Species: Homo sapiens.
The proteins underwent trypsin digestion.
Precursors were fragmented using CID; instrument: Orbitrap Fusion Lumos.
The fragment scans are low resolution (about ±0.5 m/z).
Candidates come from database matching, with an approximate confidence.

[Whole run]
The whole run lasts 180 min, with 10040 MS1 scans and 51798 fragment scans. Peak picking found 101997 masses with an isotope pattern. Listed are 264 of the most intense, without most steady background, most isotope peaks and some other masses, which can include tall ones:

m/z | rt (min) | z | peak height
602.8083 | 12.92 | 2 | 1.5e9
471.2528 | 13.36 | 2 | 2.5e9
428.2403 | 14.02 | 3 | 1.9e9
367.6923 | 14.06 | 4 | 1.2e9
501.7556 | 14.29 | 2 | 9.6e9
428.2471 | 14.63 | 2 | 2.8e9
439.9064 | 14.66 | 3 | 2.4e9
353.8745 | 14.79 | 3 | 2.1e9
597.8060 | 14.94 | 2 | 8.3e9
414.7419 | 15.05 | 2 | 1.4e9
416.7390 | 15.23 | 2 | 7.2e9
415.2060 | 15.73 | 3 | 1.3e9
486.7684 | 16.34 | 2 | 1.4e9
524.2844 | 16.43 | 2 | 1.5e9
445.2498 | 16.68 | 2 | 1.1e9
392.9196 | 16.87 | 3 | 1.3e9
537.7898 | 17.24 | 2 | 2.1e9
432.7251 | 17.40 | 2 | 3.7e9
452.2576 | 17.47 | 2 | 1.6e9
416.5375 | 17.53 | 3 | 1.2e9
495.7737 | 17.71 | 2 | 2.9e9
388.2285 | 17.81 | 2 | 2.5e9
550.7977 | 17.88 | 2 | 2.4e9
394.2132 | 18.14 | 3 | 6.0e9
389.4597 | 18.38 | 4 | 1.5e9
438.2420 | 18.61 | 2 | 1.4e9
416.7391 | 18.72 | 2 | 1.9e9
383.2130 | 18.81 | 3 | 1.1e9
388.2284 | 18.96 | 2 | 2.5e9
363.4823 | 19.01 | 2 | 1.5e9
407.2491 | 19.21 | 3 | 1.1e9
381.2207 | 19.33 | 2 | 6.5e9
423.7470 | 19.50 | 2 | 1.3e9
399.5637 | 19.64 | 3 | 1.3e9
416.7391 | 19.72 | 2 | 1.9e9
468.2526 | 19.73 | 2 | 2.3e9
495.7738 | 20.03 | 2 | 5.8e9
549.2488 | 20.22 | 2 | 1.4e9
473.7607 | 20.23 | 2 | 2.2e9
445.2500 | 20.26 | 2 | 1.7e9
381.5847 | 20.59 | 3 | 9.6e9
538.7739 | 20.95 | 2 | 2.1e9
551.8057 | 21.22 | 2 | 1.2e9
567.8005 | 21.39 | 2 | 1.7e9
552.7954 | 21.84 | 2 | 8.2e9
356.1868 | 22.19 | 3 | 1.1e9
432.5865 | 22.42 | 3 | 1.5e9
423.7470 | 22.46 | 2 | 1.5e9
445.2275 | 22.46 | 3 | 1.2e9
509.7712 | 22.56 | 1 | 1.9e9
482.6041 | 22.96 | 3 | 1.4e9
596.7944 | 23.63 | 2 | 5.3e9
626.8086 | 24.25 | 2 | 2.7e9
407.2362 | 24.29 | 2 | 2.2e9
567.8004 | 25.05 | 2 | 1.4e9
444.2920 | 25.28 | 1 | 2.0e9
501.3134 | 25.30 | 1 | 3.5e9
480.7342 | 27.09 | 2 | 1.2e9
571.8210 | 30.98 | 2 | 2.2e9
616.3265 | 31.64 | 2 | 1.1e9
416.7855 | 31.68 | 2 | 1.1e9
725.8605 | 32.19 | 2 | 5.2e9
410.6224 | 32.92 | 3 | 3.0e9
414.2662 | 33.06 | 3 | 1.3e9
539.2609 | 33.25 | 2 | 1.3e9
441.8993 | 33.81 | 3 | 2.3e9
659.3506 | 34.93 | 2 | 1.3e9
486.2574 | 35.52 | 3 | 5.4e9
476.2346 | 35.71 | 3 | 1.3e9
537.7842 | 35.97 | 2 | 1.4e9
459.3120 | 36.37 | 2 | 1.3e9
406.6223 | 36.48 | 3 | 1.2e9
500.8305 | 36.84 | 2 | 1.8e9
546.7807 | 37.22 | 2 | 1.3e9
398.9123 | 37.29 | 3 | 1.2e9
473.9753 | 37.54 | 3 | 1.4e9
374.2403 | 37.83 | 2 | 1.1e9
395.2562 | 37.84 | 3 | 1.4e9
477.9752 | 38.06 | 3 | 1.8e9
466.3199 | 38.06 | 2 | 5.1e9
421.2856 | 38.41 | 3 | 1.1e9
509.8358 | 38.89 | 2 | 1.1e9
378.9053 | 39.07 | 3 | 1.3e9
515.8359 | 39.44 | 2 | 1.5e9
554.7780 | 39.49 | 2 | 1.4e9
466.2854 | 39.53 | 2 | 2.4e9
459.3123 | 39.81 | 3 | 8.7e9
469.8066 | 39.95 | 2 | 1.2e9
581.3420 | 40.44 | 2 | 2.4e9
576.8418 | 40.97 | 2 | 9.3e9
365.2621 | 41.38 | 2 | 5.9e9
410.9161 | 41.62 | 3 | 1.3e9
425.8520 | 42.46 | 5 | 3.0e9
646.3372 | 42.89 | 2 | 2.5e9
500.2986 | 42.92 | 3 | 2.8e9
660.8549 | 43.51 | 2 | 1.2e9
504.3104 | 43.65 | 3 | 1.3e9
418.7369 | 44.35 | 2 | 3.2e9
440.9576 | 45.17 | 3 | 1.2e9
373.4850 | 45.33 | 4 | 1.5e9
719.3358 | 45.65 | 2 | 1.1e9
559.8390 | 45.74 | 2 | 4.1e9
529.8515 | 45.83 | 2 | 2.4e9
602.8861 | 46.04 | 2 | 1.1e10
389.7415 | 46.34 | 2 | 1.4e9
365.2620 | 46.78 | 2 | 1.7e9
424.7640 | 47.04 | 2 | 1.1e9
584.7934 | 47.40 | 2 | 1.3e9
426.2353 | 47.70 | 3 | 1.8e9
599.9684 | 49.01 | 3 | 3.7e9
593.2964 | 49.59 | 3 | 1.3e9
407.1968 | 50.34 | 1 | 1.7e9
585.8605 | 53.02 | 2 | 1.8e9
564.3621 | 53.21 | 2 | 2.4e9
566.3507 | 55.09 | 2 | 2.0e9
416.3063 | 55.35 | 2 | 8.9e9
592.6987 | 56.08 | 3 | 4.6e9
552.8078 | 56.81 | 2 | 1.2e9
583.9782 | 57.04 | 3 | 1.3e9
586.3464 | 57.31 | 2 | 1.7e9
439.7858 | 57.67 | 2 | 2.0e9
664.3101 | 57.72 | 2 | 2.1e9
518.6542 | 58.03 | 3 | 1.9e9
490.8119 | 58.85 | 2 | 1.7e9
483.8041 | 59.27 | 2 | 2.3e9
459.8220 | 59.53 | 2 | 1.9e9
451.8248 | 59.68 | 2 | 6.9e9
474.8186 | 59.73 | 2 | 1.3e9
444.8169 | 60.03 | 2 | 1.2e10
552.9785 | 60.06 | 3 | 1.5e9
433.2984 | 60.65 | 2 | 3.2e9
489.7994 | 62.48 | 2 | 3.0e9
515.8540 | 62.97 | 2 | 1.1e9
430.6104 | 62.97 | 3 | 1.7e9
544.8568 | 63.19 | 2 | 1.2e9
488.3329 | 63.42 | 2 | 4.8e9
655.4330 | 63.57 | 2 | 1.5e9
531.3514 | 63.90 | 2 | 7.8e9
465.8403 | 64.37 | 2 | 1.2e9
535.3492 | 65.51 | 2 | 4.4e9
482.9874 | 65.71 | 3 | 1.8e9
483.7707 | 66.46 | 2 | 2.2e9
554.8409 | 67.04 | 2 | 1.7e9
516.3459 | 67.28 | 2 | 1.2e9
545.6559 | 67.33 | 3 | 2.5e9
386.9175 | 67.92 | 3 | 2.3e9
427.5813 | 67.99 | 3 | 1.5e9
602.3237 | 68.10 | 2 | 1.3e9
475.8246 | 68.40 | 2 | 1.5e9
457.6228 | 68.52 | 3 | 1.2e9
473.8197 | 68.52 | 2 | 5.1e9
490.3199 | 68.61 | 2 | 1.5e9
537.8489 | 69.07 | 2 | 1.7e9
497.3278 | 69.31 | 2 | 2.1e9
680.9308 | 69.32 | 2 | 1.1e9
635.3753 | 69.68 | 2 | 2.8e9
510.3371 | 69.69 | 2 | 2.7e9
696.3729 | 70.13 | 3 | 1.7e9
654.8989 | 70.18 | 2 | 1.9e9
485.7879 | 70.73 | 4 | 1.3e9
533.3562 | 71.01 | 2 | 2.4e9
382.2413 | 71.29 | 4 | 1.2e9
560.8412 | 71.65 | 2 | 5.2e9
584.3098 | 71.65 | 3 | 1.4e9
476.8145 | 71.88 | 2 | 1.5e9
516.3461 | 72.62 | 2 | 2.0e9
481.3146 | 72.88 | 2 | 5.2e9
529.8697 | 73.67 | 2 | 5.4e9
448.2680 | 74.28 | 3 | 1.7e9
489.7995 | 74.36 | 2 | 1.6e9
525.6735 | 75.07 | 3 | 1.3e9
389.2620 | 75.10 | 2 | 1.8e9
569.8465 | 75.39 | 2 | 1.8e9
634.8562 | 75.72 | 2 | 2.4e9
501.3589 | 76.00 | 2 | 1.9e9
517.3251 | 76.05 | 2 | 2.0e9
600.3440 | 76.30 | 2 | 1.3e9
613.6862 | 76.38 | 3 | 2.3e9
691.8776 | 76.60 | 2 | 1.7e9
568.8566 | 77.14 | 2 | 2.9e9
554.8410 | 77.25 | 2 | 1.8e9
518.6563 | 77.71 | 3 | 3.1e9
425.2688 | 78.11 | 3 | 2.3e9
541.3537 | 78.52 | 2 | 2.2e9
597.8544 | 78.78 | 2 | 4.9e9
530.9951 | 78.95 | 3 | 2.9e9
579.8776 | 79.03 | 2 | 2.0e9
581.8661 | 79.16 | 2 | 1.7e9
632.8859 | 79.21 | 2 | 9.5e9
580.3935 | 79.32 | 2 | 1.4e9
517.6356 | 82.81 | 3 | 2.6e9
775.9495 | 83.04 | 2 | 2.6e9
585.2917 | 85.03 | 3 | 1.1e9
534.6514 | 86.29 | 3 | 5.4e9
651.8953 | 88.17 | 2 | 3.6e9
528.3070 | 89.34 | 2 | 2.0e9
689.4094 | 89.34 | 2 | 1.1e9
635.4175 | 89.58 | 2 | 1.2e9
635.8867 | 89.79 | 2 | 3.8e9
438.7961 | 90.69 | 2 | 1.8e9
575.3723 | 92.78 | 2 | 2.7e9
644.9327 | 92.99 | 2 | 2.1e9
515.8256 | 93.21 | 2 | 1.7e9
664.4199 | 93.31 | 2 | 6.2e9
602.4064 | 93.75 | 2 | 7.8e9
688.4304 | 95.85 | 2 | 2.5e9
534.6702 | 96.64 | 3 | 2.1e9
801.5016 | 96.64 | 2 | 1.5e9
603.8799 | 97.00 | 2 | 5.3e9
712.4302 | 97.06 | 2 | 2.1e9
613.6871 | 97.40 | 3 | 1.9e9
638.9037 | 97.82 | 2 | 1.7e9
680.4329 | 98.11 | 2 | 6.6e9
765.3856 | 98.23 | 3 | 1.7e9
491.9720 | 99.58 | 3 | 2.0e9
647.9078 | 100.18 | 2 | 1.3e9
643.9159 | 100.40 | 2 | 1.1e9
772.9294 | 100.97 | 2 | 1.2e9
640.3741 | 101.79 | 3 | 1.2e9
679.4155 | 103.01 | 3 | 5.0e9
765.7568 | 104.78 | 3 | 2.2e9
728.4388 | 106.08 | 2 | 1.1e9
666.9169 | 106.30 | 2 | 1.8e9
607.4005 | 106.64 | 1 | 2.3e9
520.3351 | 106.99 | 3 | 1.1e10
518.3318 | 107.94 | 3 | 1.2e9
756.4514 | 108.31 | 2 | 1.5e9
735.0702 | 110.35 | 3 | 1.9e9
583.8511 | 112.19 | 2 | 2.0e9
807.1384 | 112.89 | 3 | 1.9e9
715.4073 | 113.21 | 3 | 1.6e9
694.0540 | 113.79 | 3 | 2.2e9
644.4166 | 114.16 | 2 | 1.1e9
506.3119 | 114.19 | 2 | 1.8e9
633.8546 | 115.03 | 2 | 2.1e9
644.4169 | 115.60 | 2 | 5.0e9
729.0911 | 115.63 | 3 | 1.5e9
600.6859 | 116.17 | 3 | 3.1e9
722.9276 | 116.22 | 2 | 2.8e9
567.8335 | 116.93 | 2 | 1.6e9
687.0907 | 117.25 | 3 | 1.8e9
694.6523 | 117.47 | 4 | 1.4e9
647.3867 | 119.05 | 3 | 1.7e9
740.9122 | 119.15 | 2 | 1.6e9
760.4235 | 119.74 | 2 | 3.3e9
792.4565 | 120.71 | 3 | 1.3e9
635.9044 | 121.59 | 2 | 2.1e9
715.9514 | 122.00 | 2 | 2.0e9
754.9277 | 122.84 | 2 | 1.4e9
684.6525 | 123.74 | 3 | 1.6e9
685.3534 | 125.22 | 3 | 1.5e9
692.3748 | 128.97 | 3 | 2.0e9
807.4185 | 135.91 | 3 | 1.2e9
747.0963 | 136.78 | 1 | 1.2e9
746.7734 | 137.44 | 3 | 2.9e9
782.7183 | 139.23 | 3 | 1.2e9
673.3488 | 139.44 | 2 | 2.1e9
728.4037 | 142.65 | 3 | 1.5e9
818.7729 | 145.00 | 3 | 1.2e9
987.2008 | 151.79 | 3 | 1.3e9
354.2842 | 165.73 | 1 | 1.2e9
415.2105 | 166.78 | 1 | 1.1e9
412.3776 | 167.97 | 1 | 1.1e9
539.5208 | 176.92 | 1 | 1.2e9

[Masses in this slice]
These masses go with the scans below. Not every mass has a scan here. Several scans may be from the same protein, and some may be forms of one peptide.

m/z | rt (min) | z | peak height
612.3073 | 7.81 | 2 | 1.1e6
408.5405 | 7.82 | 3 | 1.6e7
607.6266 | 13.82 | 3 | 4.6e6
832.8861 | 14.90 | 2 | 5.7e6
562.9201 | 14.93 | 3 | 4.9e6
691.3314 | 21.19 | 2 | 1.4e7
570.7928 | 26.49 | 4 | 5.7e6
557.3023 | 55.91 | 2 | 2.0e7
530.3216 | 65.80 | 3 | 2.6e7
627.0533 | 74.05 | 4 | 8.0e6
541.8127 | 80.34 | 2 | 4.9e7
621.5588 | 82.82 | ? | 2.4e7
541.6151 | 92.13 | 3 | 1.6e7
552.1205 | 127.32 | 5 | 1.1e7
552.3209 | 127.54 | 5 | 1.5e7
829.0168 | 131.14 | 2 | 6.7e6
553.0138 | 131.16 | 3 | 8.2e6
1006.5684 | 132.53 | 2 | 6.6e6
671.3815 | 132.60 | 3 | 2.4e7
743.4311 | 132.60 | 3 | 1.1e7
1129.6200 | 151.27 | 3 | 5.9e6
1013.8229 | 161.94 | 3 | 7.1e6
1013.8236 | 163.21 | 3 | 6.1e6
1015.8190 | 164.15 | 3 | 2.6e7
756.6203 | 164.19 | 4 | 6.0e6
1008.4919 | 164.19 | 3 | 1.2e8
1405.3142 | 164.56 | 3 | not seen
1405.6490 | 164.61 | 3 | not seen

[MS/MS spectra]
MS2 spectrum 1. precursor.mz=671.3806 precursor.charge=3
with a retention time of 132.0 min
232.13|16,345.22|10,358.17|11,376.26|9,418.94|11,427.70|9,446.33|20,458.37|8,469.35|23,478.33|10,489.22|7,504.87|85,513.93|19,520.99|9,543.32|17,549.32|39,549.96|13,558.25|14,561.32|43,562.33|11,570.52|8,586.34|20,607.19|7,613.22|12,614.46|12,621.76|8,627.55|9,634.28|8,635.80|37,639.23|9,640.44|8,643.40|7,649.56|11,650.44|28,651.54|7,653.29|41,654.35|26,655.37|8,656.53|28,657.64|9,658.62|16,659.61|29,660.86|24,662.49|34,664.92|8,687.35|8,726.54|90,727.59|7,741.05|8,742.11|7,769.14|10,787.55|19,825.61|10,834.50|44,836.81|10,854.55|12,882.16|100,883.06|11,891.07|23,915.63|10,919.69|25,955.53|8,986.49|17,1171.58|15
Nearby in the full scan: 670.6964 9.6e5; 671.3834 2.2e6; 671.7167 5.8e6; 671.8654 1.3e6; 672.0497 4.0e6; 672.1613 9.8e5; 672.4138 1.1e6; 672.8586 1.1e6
Peak labels:
ion	m/z
y2	232.13
y3	345.22
y4	446.33
y5	561.32
y7	787.55
y8	915.63
y8²⁺	458.37
y9	986.49
b1	358.17
b7	854.55
b8	955.53
b9²⁺	513.93
b10²⁺	549.32
b13²⁺	726.54
b15²⁺	834.50
b16²⁺	891.07
b17²⁺	919.69
y5-H2O	543.32
y12-H2O²⁺	627.55
b9-H2O²⁺	504.87
b15-H2O²⁺	825.61
b16-H2O²⁺	882.16
y5+i	562.33
Peptide candidates:
#1 (tmt)-QPGAASLTAAQLLDTLGR	high

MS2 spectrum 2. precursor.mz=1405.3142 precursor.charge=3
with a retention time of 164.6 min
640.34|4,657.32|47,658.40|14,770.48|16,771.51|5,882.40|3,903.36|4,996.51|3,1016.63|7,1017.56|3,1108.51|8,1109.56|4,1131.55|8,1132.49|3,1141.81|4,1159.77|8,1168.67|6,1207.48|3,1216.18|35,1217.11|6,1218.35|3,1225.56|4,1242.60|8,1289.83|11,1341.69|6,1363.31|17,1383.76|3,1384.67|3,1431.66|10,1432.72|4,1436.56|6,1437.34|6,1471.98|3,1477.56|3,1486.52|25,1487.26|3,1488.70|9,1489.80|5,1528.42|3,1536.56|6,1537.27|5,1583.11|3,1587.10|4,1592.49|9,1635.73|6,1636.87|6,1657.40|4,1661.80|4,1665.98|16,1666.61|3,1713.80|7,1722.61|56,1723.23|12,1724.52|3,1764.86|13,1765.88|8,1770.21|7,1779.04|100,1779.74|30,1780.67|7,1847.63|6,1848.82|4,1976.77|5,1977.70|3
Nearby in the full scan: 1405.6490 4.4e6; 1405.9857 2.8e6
Peak labels:
ion	m/z
y6	657.32
y7	770.48
y11	1242.60
y12	1341.69
y13	1488.70
y14	1635.73
y15	1764.86
b7	903.36
b8	1016.63
b9	1131.55
b12	1431.66
b14	1661.80
b16	1976.77
b19²⁺	1168.67
b21²⁺	1289.83
b22²⁺	1363.31
b23²⁺	1436.56
b24²⁺	1486.52
b27²⁺	1665.98
b28²⁺	1722.61
b29²⁺	1779.04
y6-NH3	640.34
b20-H2O²⁺	1216.18
b26-H2O²⁺	1592.49
y6+i	658.40
y7+i	771.51
b8+i	1017.56
b9+i	1132.49
b12+i	1432.72
y13+i	1489.80
y14+i	1636.87
y15+i	1765.88
b16+i	1977.70
Peptide candidates:
#1 (tmt)-GGVDTDELDSNVDDWEEETIEFFVTEEIIPLGNQE selected as M+1	fairly high

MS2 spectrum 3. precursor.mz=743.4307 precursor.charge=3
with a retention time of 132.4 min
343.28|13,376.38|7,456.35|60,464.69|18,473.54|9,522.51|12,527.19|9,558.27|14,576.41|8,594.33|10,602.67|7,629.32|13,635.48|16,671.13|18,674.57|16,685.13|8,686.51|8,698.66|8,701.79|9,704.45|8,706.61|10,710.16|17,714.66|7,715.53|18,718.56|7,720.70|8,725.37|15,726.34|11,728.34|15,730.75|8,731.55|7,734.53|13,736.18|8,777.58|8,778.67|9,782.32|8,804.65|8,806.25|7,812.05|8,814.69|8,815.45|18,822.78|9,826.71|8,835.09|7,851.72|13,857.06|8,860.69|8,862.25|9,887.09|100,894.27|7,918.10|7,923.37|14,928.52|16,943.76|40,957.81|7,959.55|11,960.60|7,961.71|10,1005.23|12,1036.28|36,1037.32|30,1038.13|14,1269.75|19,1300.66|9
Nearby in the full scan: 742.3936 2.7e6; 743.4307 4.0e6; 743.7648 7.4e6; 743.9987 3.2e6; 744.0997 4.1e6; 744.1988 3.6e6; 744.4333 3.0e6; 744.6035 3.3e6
Peak labels:
ion	m/z
y6	928.52
y7²⁺	522.51
y9	1269.75
y9²⁺	635.48
y10²⁺	685.13
y12²⁺	851.72
b4	674.57
b5	860.69
b6	959.55
b9	1300.66
y3 or b1	343.28
y4 or b2	456.35
y13²⁺ or b11²⁺	887.09
y14²⁺ or b12²⁺	943.76
b6+i	960.60
Peptide candidates:
#1 (tmt)-IIAFWVPEDK(tmt)DIPAR	high

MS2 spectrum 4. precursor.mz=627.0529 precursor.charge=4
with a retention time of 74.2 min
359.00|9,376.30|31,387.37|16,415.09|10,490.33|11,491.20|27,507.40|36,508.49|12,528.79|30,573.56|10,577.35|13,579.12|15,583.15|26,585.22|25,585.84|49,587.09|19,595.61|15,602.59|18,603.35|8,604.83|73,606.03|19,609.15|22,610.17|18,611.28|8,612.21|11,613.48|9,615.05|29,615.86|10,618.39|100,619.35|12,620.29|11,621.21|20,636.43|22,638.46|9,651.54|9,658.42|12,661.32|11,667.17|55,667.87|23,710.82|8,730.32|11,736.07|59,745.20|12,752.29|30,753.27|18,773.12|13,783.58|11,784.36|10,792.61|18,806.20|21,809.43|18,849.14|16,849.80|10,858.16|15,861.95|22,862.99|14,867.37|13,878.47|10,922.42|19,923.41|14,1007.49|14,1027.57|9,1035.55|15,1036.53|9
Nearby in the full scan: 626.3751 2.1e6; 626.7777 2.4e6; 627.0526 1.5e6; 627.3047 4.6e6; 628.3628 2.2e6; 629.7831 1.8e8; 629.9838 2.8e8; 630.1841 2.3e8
Peak labels:
ion	m/z
y1	376.30
y2	507.40
y3	636.43
y10²⁺	736.07
y11²⁺	792.61
y12²⁺	849.14
b4	752.29
b5	809.43
b6	922.42
b7	1035.55
b8²⁺	587.09
b9²⁺	651.54
b11²⁺	773.12
b2-H2O or y2-NH3	490.33
y9²⁺ or b15³⁺	667.17
y2+i	508.49
b4+i	753.27
b6+i	923.41
b7+i	1036.53
Peptide candidates:
#1 (tmt)-DYEDGILHENETSHEMK(tmt)	high

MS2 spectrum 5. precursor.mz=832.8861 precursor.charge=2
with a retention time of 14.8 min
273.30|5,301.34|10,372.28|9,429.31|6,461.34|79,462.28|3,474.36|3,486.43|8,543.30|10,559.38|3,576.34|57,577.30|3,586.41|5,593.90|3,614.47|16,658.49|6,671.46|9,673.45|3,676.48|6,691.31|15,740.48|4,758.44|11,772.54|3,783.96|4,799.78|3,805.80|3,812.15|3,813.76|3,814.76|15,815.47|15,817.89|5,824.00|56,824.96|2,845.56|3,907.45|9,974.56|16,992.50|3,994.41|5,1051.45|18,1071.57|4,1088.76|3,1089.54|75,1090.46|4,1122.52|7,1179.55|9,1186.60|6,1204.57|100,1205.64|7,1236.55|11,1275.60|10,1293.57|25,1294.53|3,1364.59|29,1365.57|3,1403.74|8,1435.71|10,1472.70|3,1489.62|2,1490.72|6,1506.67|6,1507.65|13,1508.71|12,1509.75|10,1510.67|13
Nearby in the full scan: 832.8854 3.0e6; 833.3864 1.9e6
Peak labels:
ion	m/z
y4	461.34
y5	576.34
y6	691.31
y8	907.45
y9	994.41
y10	1051.45
y11	1122.52
y12	1179.55
y13	1236.55
y14	1293.57
y15	1364.59
b1	301.34
b2	372.28
b3	429.31
b4	486.43
b5	543.30
b6	614.47
b7	671.46
b8	758.44
b9	845.56
b10	974.56
b11	1089.54
b12	1204.57
b13	1275.60
b14	1403.74
b15	1490.72
y5-NH3	559.38
y6-H2O	673.45
b8-H2O	740.48
b11-H2O	1071.57
b12-H2O	1186.60
b15-H2O	1472.70
a1	273.30
a6	586.41
prec-H2O²⁺	824.00
y4+i	462.28
y5+i	577.30
b11+i	1090.46
b12+i	1205.64
y14+i	1294.53
y15+i	1365.57
Peptide candidates:
#1 (tmt)-AAGGGAGSSEDDAQSR	high

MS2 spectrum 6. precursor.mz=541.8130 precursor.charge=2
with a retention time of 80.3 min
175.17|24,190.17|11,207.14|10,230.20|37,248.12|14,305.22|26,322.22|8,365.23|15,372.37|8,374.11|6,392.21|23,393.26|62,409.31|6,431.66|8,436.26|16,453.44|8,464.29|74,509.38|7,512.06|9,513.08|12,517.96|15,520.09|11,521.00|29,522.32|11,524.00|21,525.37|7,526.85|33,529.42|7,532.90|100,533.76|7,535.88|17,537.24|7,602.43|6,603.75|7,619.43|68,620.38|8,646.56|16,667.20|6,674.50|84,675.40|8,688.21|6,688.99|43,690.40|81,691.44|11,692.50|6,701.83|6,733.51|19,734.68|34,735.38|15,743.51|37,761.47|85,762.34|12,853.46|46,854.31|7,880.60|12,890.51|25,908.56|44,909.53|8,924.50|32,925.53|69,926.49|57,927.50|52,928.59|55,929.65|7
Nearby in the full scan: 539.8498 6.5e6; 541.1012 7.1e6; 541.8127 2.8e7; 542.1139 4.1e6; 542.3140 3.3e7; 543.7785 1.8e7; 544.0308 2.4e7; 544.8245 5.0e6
Peak labels:
ion	m/z
y1	175.17
y2	322.22
y3	409.31
y4	522.32
y5	619.43
y6	690.40
b1	393.26
b2	464.29
b4	674.50
b5	761.47
b6	908.56
y2-NH3	305.22
y3-NH3	392.21
y5-NH3	602.43
b5-H2O	743.51
b6-H2O	890.51
a1	365.23
a2	436.26
a5	733.51
prec-H2O²⁺	532.90
y5+i	620.38
b4+i	675.40
y6+i	691.44
b5+i	762.34
b6+i	909.53
Peptide candidates:
#1 (tmt)-YAPLSFR	high

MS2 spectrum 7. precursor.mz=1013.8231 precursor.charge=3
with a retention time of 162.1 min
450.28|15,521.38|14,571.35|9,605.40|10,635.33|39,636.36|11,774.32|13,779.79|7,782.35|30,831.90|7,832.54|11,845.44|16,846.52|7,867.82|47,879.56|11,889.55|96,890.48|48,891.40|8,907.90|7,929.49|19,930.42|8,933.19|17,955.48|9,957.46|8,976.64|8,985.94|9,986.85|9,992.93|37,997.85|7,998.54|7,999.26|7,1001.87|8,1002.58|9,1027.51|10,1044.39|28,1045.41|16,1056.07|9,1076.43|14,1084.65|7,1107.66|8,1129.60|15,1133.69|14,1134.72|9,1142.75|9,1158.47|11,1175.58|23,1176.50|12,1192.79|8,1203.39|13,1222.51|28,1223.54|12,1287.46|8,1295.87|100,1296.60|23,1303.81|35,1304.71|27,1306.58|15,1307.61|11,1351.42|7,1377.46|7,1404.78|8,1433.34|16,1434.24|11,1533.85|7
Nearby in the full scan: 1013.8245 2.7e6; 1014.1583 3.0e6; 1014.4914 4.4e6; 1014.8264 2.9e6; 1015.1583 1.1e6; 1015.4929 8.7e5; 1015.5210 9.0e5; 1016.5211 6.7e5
Peak labels:
ion	m/z
y3	450.28
y4	521.38
y5	635.33
y6	782.35
y7	929.49
y8	1044.39
y9	1175.58
y10	1306.58
y18²⁺	1076.43
b3	605.40
b6	889.55
b8	1133.69
b10	1303.81
b11	1404.78
b12	1533.85
b13²⁺	831.90
b14²⁺	867.82
b15²⁺	933.19
b16²⁺	998.54
b17²⁺	1056.07
b18²⁺	1129.60
b19²⁺	1203.39
b21²⁺	1295.87
b23²⁺	1433.34
y9-NH3	1158.47
y17²⁺ or y8-NH3	1027.51
y5+i	636.36
b6+i	890.48
y7+i	930.42
y8+i	1045.41
b8+i	1134.72
y9+i	1176.50
b10+i	1304.71
y10+i	1307.61
Peptide candidates:
#1 (tmt)-LYVGNIPFGITEEAMMDFFNAQM(ox)R	high

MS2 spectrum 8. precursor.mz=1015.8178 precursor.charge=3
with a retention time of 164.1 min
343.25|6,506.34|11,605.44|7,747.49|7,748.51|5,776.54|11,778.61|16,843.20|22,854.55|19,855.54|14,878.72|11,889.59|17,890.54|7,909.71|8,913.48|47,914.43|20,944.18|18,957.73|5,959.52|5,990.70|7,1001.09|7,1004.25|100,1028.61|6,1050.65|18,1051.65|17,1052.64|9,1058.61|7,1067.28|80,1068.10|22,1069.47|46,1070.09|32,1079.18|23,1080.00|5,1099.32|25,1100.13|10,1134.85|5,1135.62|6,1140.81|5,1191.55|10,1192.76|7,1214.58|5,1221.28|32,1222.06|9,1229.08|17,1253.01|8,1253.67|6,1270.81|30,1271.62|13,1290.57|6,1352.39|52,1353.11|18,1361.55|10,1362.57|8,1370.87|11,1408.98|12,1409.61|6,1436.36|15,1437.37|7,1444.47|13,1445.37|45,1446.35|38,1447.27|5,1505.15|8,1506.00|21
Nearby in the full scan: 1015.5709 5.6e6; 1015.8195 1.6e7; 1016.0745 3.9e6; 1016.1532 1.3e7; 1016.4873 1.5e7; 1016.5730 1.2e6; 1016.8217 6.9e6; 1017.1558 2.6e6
Peak labels:
ion	m/z
y7	913.48
y8	1028.61
y10	1290.57
y11	1361.55
y18²⁺	1079.18
y19²⁺	1135.62
y21²⁺	1221.28
y22²⁺	1270.81
y23²⁺	1352.39
b1	343.25
b2	506.34
b3	605.44
b5	776.54
b6	889.59
b12²⁺	778.61
b13²⁺	843.20
b14²⁺	878.72
b15²⁺	944.18
b17²⁺	1067.28
b18²⁺	1140.81
b22²⁺	1370.87
b23²⁺	1436.36
y18-H2O²⁺	1070.09
b6+i	890.54
y7+i	914.43
y11+i	1362.57
Peptide candidates:
#1 (tmt)-LYVGNIPFGITEEAMMDFFNAQMR plus a sodium ion in place of a proton (+21.982 Da), site not determined	low

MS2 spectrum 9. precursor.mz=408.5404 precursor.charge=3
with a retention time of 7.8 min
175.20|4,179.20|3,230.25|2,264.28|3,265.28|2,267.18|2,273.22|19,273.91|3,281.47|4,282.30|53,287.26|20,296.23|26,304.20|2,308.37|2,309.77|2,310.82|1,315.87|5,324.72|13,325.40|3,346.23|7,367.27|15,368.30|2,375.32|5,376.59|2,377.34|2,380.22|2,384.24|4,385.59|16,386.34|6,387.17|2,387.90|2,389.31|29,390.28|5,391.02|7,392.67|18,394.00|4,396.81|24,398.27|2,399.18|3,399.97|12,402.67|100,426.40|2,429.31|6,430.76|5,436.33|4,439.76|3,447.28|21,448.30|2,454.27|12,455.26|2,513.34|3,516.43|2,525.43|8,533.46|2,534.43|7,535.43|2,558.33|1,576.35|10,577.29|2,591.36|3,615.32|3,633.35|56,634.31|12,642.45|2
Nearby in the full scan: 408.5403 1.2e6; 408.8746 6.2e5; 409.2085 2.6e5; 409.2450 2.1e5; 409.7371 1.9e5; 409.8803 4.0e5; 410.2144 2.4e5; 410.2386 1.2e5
Peak labels:
ion	m/z
y1	175.20
y3	346.23
y4	447.28
y5	576.35
y6	633.35
y7²⁺	385.59
b1	367.27
b2	454.27
b3	591.36
b3²⁺	296.23
b4²⁺	324.72
b5²⁺	389.31
b6²⁺	439.76
b8²⁺	525.43
b2-H2O	436.33
prec-H2O³⁺	402.67
b1+i	368.30
y4+i	448.30
b2+i	455.26
y5+i	577.29
y6+i	634.31
Peptide candidates:
#1 (tmt)-HSHGETGNR	high

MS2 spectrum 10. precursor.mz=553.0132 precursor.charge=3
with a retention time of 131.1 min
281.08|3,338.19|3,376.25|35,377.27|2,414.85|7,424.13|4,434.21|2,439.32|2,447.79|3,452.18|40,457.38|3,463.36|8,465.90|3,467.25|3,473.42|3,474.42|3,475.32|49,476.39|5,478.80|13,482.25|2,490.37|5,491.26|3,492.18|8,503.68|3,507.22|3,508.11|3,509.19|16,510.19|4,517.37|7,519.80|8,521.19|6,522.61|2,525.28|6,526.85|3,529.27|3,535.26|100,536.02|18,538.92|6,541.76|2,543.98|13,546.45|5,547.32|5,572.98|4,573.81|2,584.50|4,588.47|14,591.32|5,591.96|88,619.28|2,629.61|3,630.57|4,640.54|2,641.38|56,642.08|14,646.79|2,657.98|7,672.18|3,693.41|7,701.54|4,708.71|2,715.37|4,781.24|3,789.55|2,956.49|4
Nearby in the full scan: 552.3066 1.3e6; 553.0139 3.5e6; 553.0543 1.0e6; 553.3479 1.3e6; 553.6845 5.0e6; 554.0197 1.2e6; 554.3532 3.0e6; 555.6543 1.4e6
Peak labels:
ion	m/z
y1	376.25
y2	475.32
y3	588.47
y4	701.54
b4	715.37
b6	956.49
b6²⁺	478.80
b7²⁺	535.26
b8²⁺	591.96
b9²⁺	641.38
y1+i	377.27
y2+i	476.39
Peptide candidates:
#1 (tmt)-EQEVLQLLVK(tmt)	high

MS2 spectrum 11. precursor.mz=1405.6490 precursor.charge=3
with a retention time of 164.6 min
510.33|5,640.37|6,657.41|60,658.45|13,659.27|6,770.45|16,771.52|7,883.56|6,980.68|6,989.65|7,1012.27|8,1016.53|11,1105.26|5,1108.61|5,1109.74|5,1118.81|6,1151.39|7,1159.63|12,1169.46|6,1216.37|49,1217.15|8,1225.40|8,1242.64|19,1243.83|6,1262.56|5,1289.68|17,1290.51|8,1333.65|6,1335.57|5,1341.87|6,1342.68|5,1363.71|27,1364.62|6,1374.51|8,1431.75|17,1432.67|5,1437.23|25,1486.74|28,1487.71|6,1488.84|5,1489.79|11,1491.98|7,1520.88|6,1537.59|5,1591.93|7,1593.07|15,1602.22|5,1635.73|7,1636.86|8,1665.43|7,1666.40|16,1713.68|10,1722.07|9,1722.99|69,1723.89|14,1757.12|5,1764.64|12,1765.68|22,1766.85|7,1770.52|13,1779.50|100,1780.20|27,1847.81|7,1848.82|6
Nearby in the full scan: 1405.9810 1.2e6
Peak labels:
ion	m/z
y6	657.41
y7	770.45
y8	883.56
y11	1242.64
y14	1635.73
b8	1016.53
b11	1333.65
b20²⁺	1225.40
b22²⁺	1363.71
b23²⁺	1437.23
b24²⁺	1486.74
b27²⁺	1666.40
b28²⁺	1722.99
b29²⁺	1779.50
y6-NH3	640.37
y25-H2O²⁺	1489.79
b20-H2O²⁺	1216.37
b28-H2O²⁺	1713.68
b29-H2O²⁺	1770.52
y6+i	658.45
y7+i	771.52
y11+i	1243.83
y14+i	1636.86
Peptide candidates:
#1 (tmt)-GGVDTDELDSN(deam)VDDWEEETIEFFVTEEIIPLGNQE selected as M+1	fairly high

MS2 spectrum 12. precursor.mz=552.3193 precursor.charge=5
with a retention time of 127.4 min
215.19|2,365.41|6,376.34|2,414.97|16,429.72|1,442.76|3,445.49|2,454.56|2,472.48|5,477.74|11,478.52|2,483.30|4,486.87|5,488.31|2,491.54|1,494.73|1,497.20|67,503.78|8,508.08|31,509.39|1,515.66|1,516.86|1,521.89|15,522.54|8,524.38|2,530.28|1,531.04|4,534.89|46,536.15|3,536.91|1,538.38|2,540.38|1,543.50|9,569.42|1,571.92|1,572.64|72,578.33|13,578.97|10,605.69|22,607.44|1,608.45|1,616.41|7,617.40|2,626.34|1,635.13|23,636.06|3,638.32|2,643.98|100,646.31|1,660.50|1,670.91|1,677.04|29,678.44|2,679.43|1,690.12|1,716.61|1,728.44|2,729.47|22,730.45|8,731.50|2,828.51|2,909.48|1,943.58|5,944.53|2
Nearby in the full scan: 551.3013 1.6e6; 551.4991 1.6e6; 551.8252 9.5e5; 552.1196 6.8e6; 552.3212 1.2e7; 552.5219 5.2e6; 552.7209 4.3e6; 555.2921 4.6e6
Peak labels:
ion	m/z
y5²⁺	531.04
y9³⁺	534.89
y10³⁺	572.64
y11³⁺	605.69
y12³⁺	643.98
y13³⁺	677.04
b4	616.41
b5	729.47
b6²⁺	414.97
b7	943.58
b9²⁺	578.33
b10²⁺	635.13
b8²⁺ or y5-H2O²⁺	521.89
b4+i	617.40
b5+i	730.45
b7+i	944.53
Peptide candidates:
#1 (tmt)-VTEGLVDVILYHQPDDK(tmt)K(tmt) selected as M+1	medium
#2 (tmt)-VTEGLVDVILYHQ(deam)PDDK(tmt)K(tmt)	very low
The extra dalton could be deamidation or an isotope peak.

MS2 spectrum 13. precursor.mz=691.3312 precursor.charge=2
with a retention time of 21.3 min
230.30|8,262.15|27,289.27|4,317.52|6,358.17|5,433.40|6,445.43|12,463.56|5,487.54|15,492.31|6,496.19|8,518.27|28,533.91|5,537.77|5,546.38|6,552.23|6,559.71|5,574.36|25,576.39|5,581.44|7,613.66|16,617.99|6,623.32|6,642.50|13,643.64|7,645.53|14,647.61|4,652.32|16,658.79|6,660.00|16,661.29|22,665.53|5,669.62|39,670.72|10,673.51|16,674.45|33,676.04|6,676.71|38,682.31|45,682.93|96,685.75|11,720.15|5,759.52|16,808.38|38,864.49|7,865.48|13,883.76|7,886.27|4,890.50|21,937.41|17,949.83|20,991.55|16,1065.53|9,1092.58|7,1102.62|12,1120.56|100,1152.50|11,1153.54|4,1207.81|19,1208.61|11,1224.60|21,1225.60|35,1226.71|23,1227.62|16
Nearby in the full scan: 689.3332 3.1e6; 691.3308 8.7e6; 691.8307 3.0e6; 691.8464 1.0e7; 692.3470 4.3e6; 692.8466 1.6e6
Peak labels:
ion	m/z
y2	262.15
y4	492.31
y5	623.32
y7	808.38
y8	937.41
y9	1065.53
b2	445.43
b3	574.36
b4	645.53
b5	759.52
b6	890.50
b7	991.55
b8	1120.56
b8-H2O	1102.62
a1	289.27
a3	546.38
a8	1092.58
prec-H2O²⁺	682.31
Peptide candidates:
#1 (tmt)-SQEANMTESR	high

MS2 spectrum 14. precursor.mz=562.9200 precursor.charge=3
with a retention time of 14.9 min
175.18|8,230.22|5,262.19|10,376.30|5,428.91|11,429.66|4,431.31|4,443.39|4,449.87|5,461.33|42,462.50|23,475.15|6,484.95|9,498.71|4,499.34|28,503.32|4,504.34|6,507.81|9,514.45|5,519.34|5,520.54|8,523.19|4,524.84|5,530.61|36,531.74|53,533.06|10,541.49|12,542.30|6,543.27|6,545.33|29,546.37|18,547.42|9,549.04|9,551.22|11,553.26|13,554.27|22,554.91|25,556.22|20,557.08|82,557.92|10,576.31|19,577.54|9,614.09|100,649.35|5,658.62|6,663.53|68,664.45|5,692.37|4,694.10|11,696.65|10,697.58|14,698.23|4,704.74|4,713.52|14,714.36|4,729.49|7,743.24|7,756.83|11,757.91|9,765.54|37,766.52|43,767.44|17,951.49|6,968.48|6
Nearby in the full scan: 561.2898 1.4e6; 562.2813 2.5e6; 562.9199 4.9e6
Peak labels:
ion	m/z
y1	175.18
y2	262.19
y4	461.33
y5	576.31
y14²⁺	658.62
y15²⁺	694.10
b11²⁺	556.22
b12²⁺	614.09
b15²⁺	756.83
b14²⁺ or y6	713.52
prec-H2O³⁺	557.08
Peptide candidates:
#1 (tmt)-AAGGGAGSSEDDAQSR + a sodium ion in place of a proton (+21.982 Da) (site open)	fairly high

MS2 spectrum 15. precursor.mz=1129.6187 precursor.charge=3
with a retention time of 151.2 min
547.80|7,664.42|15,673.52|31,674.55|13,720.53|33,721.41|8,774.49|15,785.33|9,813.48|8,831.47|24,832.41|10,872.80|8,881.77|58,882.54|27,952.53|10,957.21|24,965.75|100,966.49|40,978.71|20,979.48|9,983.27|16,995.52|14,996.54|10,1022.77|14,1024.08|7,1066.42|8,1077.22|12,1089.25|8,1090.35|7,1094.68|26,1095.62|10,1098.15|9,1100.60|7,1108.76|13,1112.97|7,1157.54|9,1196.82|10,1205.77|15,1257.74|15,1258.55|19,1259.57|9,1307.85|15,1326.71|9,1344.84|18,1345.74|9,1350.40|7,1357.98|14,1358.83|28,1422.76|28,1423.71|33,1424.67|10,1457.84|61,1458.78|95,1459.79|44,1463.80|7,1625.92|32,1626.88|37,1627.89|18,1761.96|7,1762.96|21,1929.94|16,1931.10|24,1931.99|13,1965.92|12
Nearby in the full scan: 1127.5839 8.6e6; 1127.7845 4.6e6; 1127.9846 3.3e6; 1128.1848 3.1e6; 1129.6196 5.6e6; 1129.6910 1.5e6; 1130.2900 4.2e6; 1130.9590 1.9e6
Peak labels:
ion	m/z
y4	673.52
y5	774.49
y6	831.47
y7	978.71
y11	1422.76
y14	1761.96
y14²⁺	881.77
y16	1929.94
y16²⁺	965.75
y25²⁺	1458.78
b5	785.33
b7	995.52
b8	1094.68
b8²⁺	547.80
b9	1257.74
b10	1344.84
b11	1457.84
b13	1625.92
b16²⁺	983.27
b23²⁺	1357.98
y8-NH3	1108.76
b10-H2O	1326.71
b13²⁺ or y6-H2O	813.48
y9 or y20²⁺	1196.82
y4+i	674.55
y6+i	832.41
b7+i	996.54
b8+i	1095.62
b10+i	1345.74
b13+i	1626.88
y16+i	1931.10
Peptide candidates:
#1 (tmt)-IEEPSPIVYSLPAPELPEAFFGTPISK(tmt)	high

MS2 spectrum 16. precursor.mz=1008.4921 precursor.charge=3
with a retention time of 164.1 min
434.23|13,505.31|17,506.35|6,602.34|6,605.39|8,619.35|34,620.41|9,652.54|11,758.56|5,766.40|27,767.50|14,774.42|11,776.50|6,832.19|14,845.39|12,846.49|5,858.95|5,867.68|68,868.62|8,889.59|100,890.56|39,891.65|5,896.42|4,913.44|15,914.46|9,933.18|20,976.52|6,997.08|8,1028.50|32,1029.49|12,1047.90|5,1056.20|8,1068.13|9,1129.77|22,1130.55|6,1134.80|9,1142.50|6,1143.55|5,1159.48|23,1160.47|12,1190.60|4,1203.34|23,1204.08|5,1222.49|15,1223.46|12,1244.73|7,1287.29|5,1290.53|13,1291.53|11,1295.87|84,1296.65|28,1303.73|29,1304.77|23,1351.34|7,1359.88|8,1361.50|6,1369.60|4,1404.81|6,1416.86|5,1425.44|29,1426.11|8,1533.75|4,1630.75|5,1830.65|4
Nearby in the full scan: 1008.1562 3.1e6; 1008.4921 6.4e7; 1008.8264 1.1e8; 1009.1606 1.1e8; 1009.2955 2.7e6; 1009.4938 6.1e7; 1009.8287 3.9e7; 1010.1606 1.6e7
Compared with scan 7, this peptide measures about 15.99 Da lighter. Recurring here: scan 7's b12, b13²⁺, b14²⁺, b15²⁺, b17²⁺, b18²⁺, b19²⁺ and b21²⁺. Shifted by that mass, divided by the ion's charge: that scan's b23²⁺ to 1425.44, y3 to 434.23, y4 to 505.31, y5 to 619.35, y6 to 766.40.
Peak labels:
ion	m/z
y3	434.23
y4	505.31
y5	619.35
y6	766.40
y7	913.44
y8	1028.50
y9	1159.48
y10	1290.53
y11	1361.50
y18²⁺	1068.13
b2	506.35
b3	605.39
b5	776.50
b6	889.59
b9	1190.60
b10	1303.73
b10²⁺	652.54
b11	1404.81
b12	1533.75
b13²⁺	832.19
b14²⁺	867.68
b15²⁺	933.18
b17²⁺	1056.20
b18²⁺	1129.77
b19²⁺	1203.34
b21²⁺	1295.87
b22²⁺	1359.88
b23²⁺	1425.44
y5-NH3	602.34
y7-NH3	896.42
y9-NH3	1142.50
y5+i	620.41
b6+i	890.56
y7+i	914.46
y8+i	1029.49
y9-NH3+i	1143.55
y9+i	1160.47
y10+i	1291.53
b10+i	1304.77
Peptide candidates:
#1 (tmt)-LYVGNIPFGITEEAMMDFFNAQMR	high

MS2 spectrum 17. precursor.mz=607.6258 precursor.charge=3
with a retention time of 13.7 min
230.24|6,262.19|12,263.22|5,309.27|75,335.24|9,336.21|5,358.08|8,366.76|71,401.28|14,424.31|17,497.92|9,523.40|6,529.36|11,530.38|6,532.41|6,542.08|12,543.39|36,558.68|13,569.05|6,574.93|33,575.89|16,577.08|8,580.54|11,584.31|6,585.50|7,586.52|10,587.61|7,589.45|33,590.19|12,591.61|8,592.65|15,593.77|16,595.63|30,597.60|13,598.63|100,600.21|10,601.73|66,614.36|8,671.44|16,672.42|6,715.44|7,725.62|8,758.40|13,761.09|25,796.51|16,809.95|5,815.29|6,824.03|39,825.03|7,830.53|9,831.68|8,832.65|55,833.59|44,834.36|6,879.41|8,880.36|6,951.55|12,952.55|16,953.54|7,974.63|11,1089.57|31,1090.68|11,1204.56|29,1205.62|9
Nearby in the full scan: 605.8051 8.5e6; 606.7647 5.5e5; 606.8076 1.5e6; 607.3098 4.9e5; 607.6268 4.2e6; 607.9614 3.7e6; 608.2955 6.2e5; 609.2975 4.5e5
Against scan 5, this peptide measures about 156.10 Da heavier. The peaks in common include scan 5's b5, b6, b7, b8, b10, b11 and b12.
Peak labels:
ion	m/z
y5²⁺	309.27
y6²⁺	366.76
y7²⁺	424.31
y9²⁺	532.41
y15²⁺	725.62
y16²⁺	761.09
b5	543.39
b6	614.36
b7	671.44
b8	758.40
b10	974.63
b11	1089.57
b12	1204.56
b16²⁺	824.03
y4-NH3	529.36
y6-NH3	715.44
y7-NH3	830.53
y9-H2O²⁺	523.40
b12-H2O²⁺	593.77
a3 or y3-NH3	401.28
prec-H2O³⁺	601.73
b7+i	672.42
b11+i	1090.68
b12+i	1205.62
Peptide candidates:
#1 (tmt)-AAGGGAGSSEDDAQSRR	high

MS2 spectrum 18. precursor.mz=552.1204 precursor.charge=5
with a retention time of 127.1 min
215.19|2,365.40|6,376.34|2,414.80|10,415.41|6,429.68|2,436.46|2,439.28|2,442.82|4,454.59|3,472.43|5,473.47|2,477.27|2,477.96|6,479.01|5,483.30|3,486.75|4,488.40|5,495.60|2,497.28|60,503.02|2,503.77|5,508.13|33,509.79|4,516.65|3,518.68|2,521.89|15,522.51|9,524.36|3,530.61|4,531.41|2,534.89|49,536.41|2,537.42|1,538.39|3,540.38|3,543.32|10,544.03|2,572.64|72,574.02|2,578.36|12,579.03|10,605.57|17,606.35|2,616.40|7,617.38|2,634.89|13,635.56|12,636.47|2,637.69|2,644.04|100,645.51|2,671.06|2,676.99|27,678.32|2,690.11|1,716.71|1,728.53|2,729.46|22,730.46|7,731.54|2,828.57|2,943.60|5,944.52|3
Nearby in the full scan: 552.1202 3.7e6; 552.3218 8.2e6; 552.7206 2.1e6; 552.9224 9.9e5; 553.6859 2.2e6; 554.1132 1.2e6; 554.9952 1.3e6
Peak labels:
ion	m/z
y1	376.34
y9³⁺	534.89
y10³⁺	572.64
y11³⁺	605.57
y12³⁺	644.04
y13³⁺	676.99
b4	616.40
b5	729.46
b6	828.57
b6²⁺	414.80
b7	943.60
b9²⁺	578.36
b10²⁺	634.89
b8²⁺ or y5-H2O²⁺	521.89
b4+i	617.38
b5+i	730.46
b7+i	944.52
Peptide candidates:
#1 (tmt)-VTEGLVDVILYHQPDDK(tmt)K(tmt)	high

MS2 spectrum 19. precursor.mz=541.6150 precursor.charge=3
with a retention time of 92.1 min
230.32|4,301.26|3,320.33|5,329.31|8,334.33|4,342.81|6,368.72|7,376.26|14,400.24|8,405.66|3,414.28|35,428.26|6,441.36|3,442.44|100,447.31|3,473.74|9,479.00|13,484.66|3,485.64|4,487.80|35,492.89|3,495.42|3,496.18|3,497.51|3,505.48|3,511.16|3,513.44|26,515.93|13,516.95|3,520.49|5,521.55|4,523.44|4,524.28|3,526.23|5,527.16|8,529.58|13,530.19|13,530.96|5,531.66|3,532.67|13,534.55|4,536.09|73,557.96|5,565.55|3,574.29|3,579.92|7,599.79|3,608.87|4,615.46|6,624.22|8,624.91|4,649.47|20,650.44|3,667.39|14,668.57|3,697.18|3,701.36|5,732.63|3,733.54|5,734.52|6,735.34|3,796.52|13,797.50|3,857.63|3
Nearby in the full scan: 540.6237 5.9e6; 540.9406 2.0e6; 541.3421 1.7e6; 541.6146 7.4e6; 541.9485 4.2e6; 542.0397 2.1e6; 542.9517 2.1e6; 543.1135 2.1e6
Peak labels:
ion	m/z
y1	376.26
y3	649.47
y4	796.52
b2	530.19
b3	667.39
b4²⁺	414.28
b5²⁺	487.80
y5²⁺ or b5-H2O²⁺	479.00
y3+i	650.44
b3+i	668.57
y4+i	797.50
Peptide candidates:
#1 (tmt)-WNHC(cam)FLC(cam)K(tmt)	high

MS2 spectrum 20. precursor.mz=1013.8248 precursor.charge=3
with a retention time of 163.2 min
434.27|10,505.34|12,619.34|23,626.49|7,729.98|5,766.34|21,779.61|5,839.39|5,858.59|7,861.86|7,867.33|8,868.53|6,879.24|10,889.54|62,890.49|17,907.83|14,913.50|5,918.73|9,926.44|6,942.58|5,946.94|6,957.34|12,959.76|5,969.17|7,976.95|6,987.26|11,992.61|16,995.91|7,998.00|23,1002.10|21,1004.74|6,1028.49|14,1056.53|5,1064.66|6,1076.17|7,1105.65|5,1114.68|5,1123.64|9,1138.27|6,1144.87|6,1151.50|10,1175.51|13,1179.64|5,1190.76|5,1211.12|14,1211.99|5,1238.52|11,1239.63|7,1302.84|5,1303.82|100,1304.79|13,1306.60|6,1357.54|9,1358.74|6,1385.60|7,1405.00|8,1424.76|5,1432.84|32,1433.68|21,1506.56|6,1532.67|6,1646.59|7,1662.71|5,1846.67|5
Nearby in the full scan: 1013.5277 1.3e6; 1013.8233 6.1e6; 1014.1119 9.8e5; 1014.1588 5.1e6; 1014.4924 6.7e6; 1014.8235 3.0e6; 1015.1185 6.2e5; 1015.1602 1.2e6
Same precursor as scan 7. A modification may sit on another residue here, which would move the fragments between the two sites. Shared peaks include that scan's b6, b11, b14²⁺, b23²⁺, y9, y10 and y18²⁺.
Peak labels:
ion	m/z
y3	434.27
y4	505.34
y5	619.34
y6	766.34
y7	913.50
y8	1028.49
y9	1175.51
y10	1306.60
y12	1506.56
y18²⁺	1076.17
b6	889.54
b9	1190.76
b11	1405.00
b14²⁺	867.33
b19²⁺	1211.12
b23²⁺	1432.84
y19-H2O²⁺	1123.64
b14-H2O²⁺	858.59
a8	1105.65
b16-H2O²⁺ or b16-NH3²⁺	998.00
b10 or b21²⁺	1303.82
b6+i	890.49
Peptide candidates:
#1 (tmt)-LYVGNIPFGITEEAMM(ox)DFFNAQMR	fairly high
#2 (tmt)-LYVGNIPFGITEEAM(ox)MDFFNAQMR	very low
The peaks do not settle the modification site.

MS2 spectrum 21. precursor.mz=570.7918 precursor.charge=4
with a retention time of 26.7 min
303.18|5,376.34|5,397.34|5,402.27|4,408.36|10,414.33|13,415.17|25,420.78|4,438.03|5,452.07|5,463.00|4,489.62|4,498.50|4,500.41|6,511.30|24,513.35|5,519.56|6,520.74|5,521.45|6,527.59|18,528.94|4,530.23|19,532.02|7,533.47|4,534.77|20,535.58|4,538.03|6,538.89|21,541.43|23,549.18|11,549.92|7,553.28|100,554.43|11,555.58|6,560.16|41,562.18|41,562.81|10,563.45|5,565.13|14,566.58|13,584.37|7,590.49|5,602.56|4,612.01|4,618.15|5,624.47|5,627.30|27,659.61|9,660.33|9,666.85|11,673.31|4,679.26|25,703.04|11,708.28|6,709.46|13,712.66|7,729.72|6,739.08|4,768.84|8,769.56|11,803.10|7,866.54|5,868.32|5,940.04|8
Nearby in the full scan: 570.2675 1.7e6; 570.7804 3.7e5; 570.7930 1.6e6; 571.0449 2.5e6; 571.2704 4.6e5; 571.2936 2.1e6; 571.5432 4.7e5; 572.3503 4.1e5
Peak labels:
ion	m/z
y3	303.18
y4	402.27
y14²⁺	768.84
b12³⁺	541.43
b14²⁺	940.04
b14³⁺	627.30
b16³⁺	679.26
y5 or y10²⁺	530.23
b9²⁺ or b15³⁺	660.33
prec-H2O⁴⁺	566.58
Peptide candidates:
#1 (tmt)-RQTEGTYRPSSEEQVGAR	high

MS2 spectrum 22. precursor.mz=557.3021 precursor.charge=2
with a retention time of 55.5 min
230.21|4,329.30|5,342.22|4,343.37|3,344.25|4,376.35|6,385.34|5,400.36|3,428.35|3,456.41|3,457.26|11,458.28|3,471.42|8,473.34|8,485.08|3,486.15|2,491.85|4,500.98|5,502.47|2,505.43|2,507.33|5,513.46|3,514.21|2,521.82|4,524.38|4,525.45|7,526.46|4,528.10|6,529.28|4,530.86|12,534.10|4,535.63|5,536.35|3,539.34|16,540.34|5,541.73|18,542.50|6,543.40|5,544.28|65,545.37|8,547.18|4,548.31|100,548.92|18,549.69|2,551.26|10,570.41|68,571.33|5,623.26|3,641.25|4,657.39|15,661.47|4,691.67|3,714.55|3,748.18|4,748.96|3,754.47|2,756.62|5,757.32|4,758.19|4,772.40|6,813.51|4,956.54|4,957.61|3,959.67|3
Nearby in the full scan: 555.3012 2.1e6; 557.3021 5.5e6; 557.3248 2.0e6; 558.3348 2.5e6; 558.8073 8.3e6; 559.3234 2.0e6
Peak labels:
ion	m/z
y1	376.35
y2	473.34
y3	570.41
y4	657.39
y5	772.40
b3	342.22
b4	457.26
b5	544.28
b6	641.25
y5-H2O	754.47
b6-H2O	623.26
prec-H2O²⁺	548.31
b4+i	458.28
b5+i	545.37
y3+i	571.33
Peptide candidates:
#1 (ac)-ADLDSPPK(tmt)	high

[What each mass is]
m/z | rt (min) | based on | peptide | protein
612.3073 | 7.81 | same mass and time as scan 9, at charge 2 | (tmt)-HSHGETGNR | DDX42
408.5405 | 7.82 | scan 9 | (tmt)-HSHGETGNR | DDX42
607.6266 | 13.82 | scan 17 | (tmt)-AAGGGAGSSEDDAQSRR | GOLPH3
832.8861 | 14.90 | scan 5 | (tmt)-AAGGGAGSSEDDAQSR | GOLPH3
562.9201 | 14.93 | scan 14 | (tmt)-AAGGGAGSSEDDAQSR and a sodium ion in place of a proton (+21.982 Da), position not fixed by the fragments | GOLPH3
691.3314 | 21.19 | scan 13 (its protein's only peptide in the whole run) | (tmt)-SQEANMTESR | EXPH5 (rests on one peptide)
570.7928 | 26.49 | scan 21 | (tmt)-RQTEGTYRPSSEEQVGAR | CRB3
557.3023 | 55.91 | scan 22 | (ac)-ADLDSPPK(tmt) | COG4
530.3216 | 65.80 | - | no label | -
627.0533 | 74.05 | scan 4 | (tmt)-DYEDGILHENETSHEMK(tmt) | PARP4
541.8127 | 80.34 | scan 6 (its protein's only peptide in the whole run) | (tmt)-YAPLSFR | VTI1B (rests on one peptide)
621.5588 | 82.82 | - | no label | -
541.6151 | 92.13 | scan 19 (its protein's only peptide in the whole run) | (tmt)-WNHC(cam)FLC(cam)K(tmt) | ZCCHC4 (rests on one peptide)
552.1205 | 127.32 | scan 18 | (tmt)-VTEGLVDVILYHQPDDK(tmt)K(tmt) | HNRNPR
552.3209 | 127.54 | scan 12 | (tmt)-VTEGLVDVILYHQPDDK(tmt)K(tmt) selected as M+1 (uncertain) | HNRNPR
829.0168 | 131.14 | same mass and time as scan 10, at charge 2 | (tmt)-EQEVLQLLVK(tmt) | ANKRD50
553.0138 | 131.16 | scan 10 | (tmt)-EQEVLQLLVK(tmt) | ANKRD50
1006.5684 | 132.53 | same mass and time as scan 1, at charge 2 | (tmt)-QPGAASLTAAQLLDTLGR | FAM83H
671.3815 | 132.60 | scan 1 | (tmt)-QPGAASLTAAQLLDTLGR | FAM83H
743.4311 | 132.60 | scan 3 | (tmt)-IIAFWVPEDK(tmt)DIPAR | EIF3B
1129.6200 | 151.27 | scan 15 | (tmt)-IEEPSPIVYSLPAPELPEAFFGTPISK(tmt) | AHCTF1
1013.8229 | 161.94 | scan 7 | (tmt)-LYVGNIPFGITEEAMMDFFNAQM(ox)R | U2AF2
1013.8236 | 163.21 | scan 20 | (tmt)-LYVGNIPFGITEEAMM(ox)DFFNAQMR (site uncertain) | U2AF2
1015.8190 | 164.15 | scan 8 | (tmt)-LYVGNIPFGITEEAMMDFFNAQMR, carrying a sodium ion in place of a proton (+21.982 Da) at an undetermined site (only a guess) | U2AF2, if the peptide is right
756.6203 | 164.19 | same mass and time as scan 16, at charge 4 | (tmt)-LYVGNIPFGITEEAMMDFFNAQMR | U2AF2
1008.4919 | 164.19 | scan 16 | (tmt)-LYVGNIPFGITEEAMMDFFNAQMR | U2AF2
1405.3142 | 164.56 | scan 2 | (tmt)-GGVDTDELDSNVDDWEEETIEFFVTEEIIPLGNQE selected as M+1 | EIF3B
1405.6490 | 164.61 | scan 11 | (tmt)-GGVDTDELDSN(deam)VDDWEEETIEFFVTEEIIPLGNQE selected as M+1 | EIF3B

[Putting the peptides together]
- Scans 2, 3 and 11: 2 peptides of Eukaryotic translation initiation factor 3 subunit B (EIF3B, P55884). These scans cover residues 478-492 and 780-814 of its 814 residues.
- Scans 5, 14 and 17: 2 peptides of Golgi phosphoprotein 3 (GOLPH3, Q9H4A6). These scans cover residues 28-44 of its 298 residues.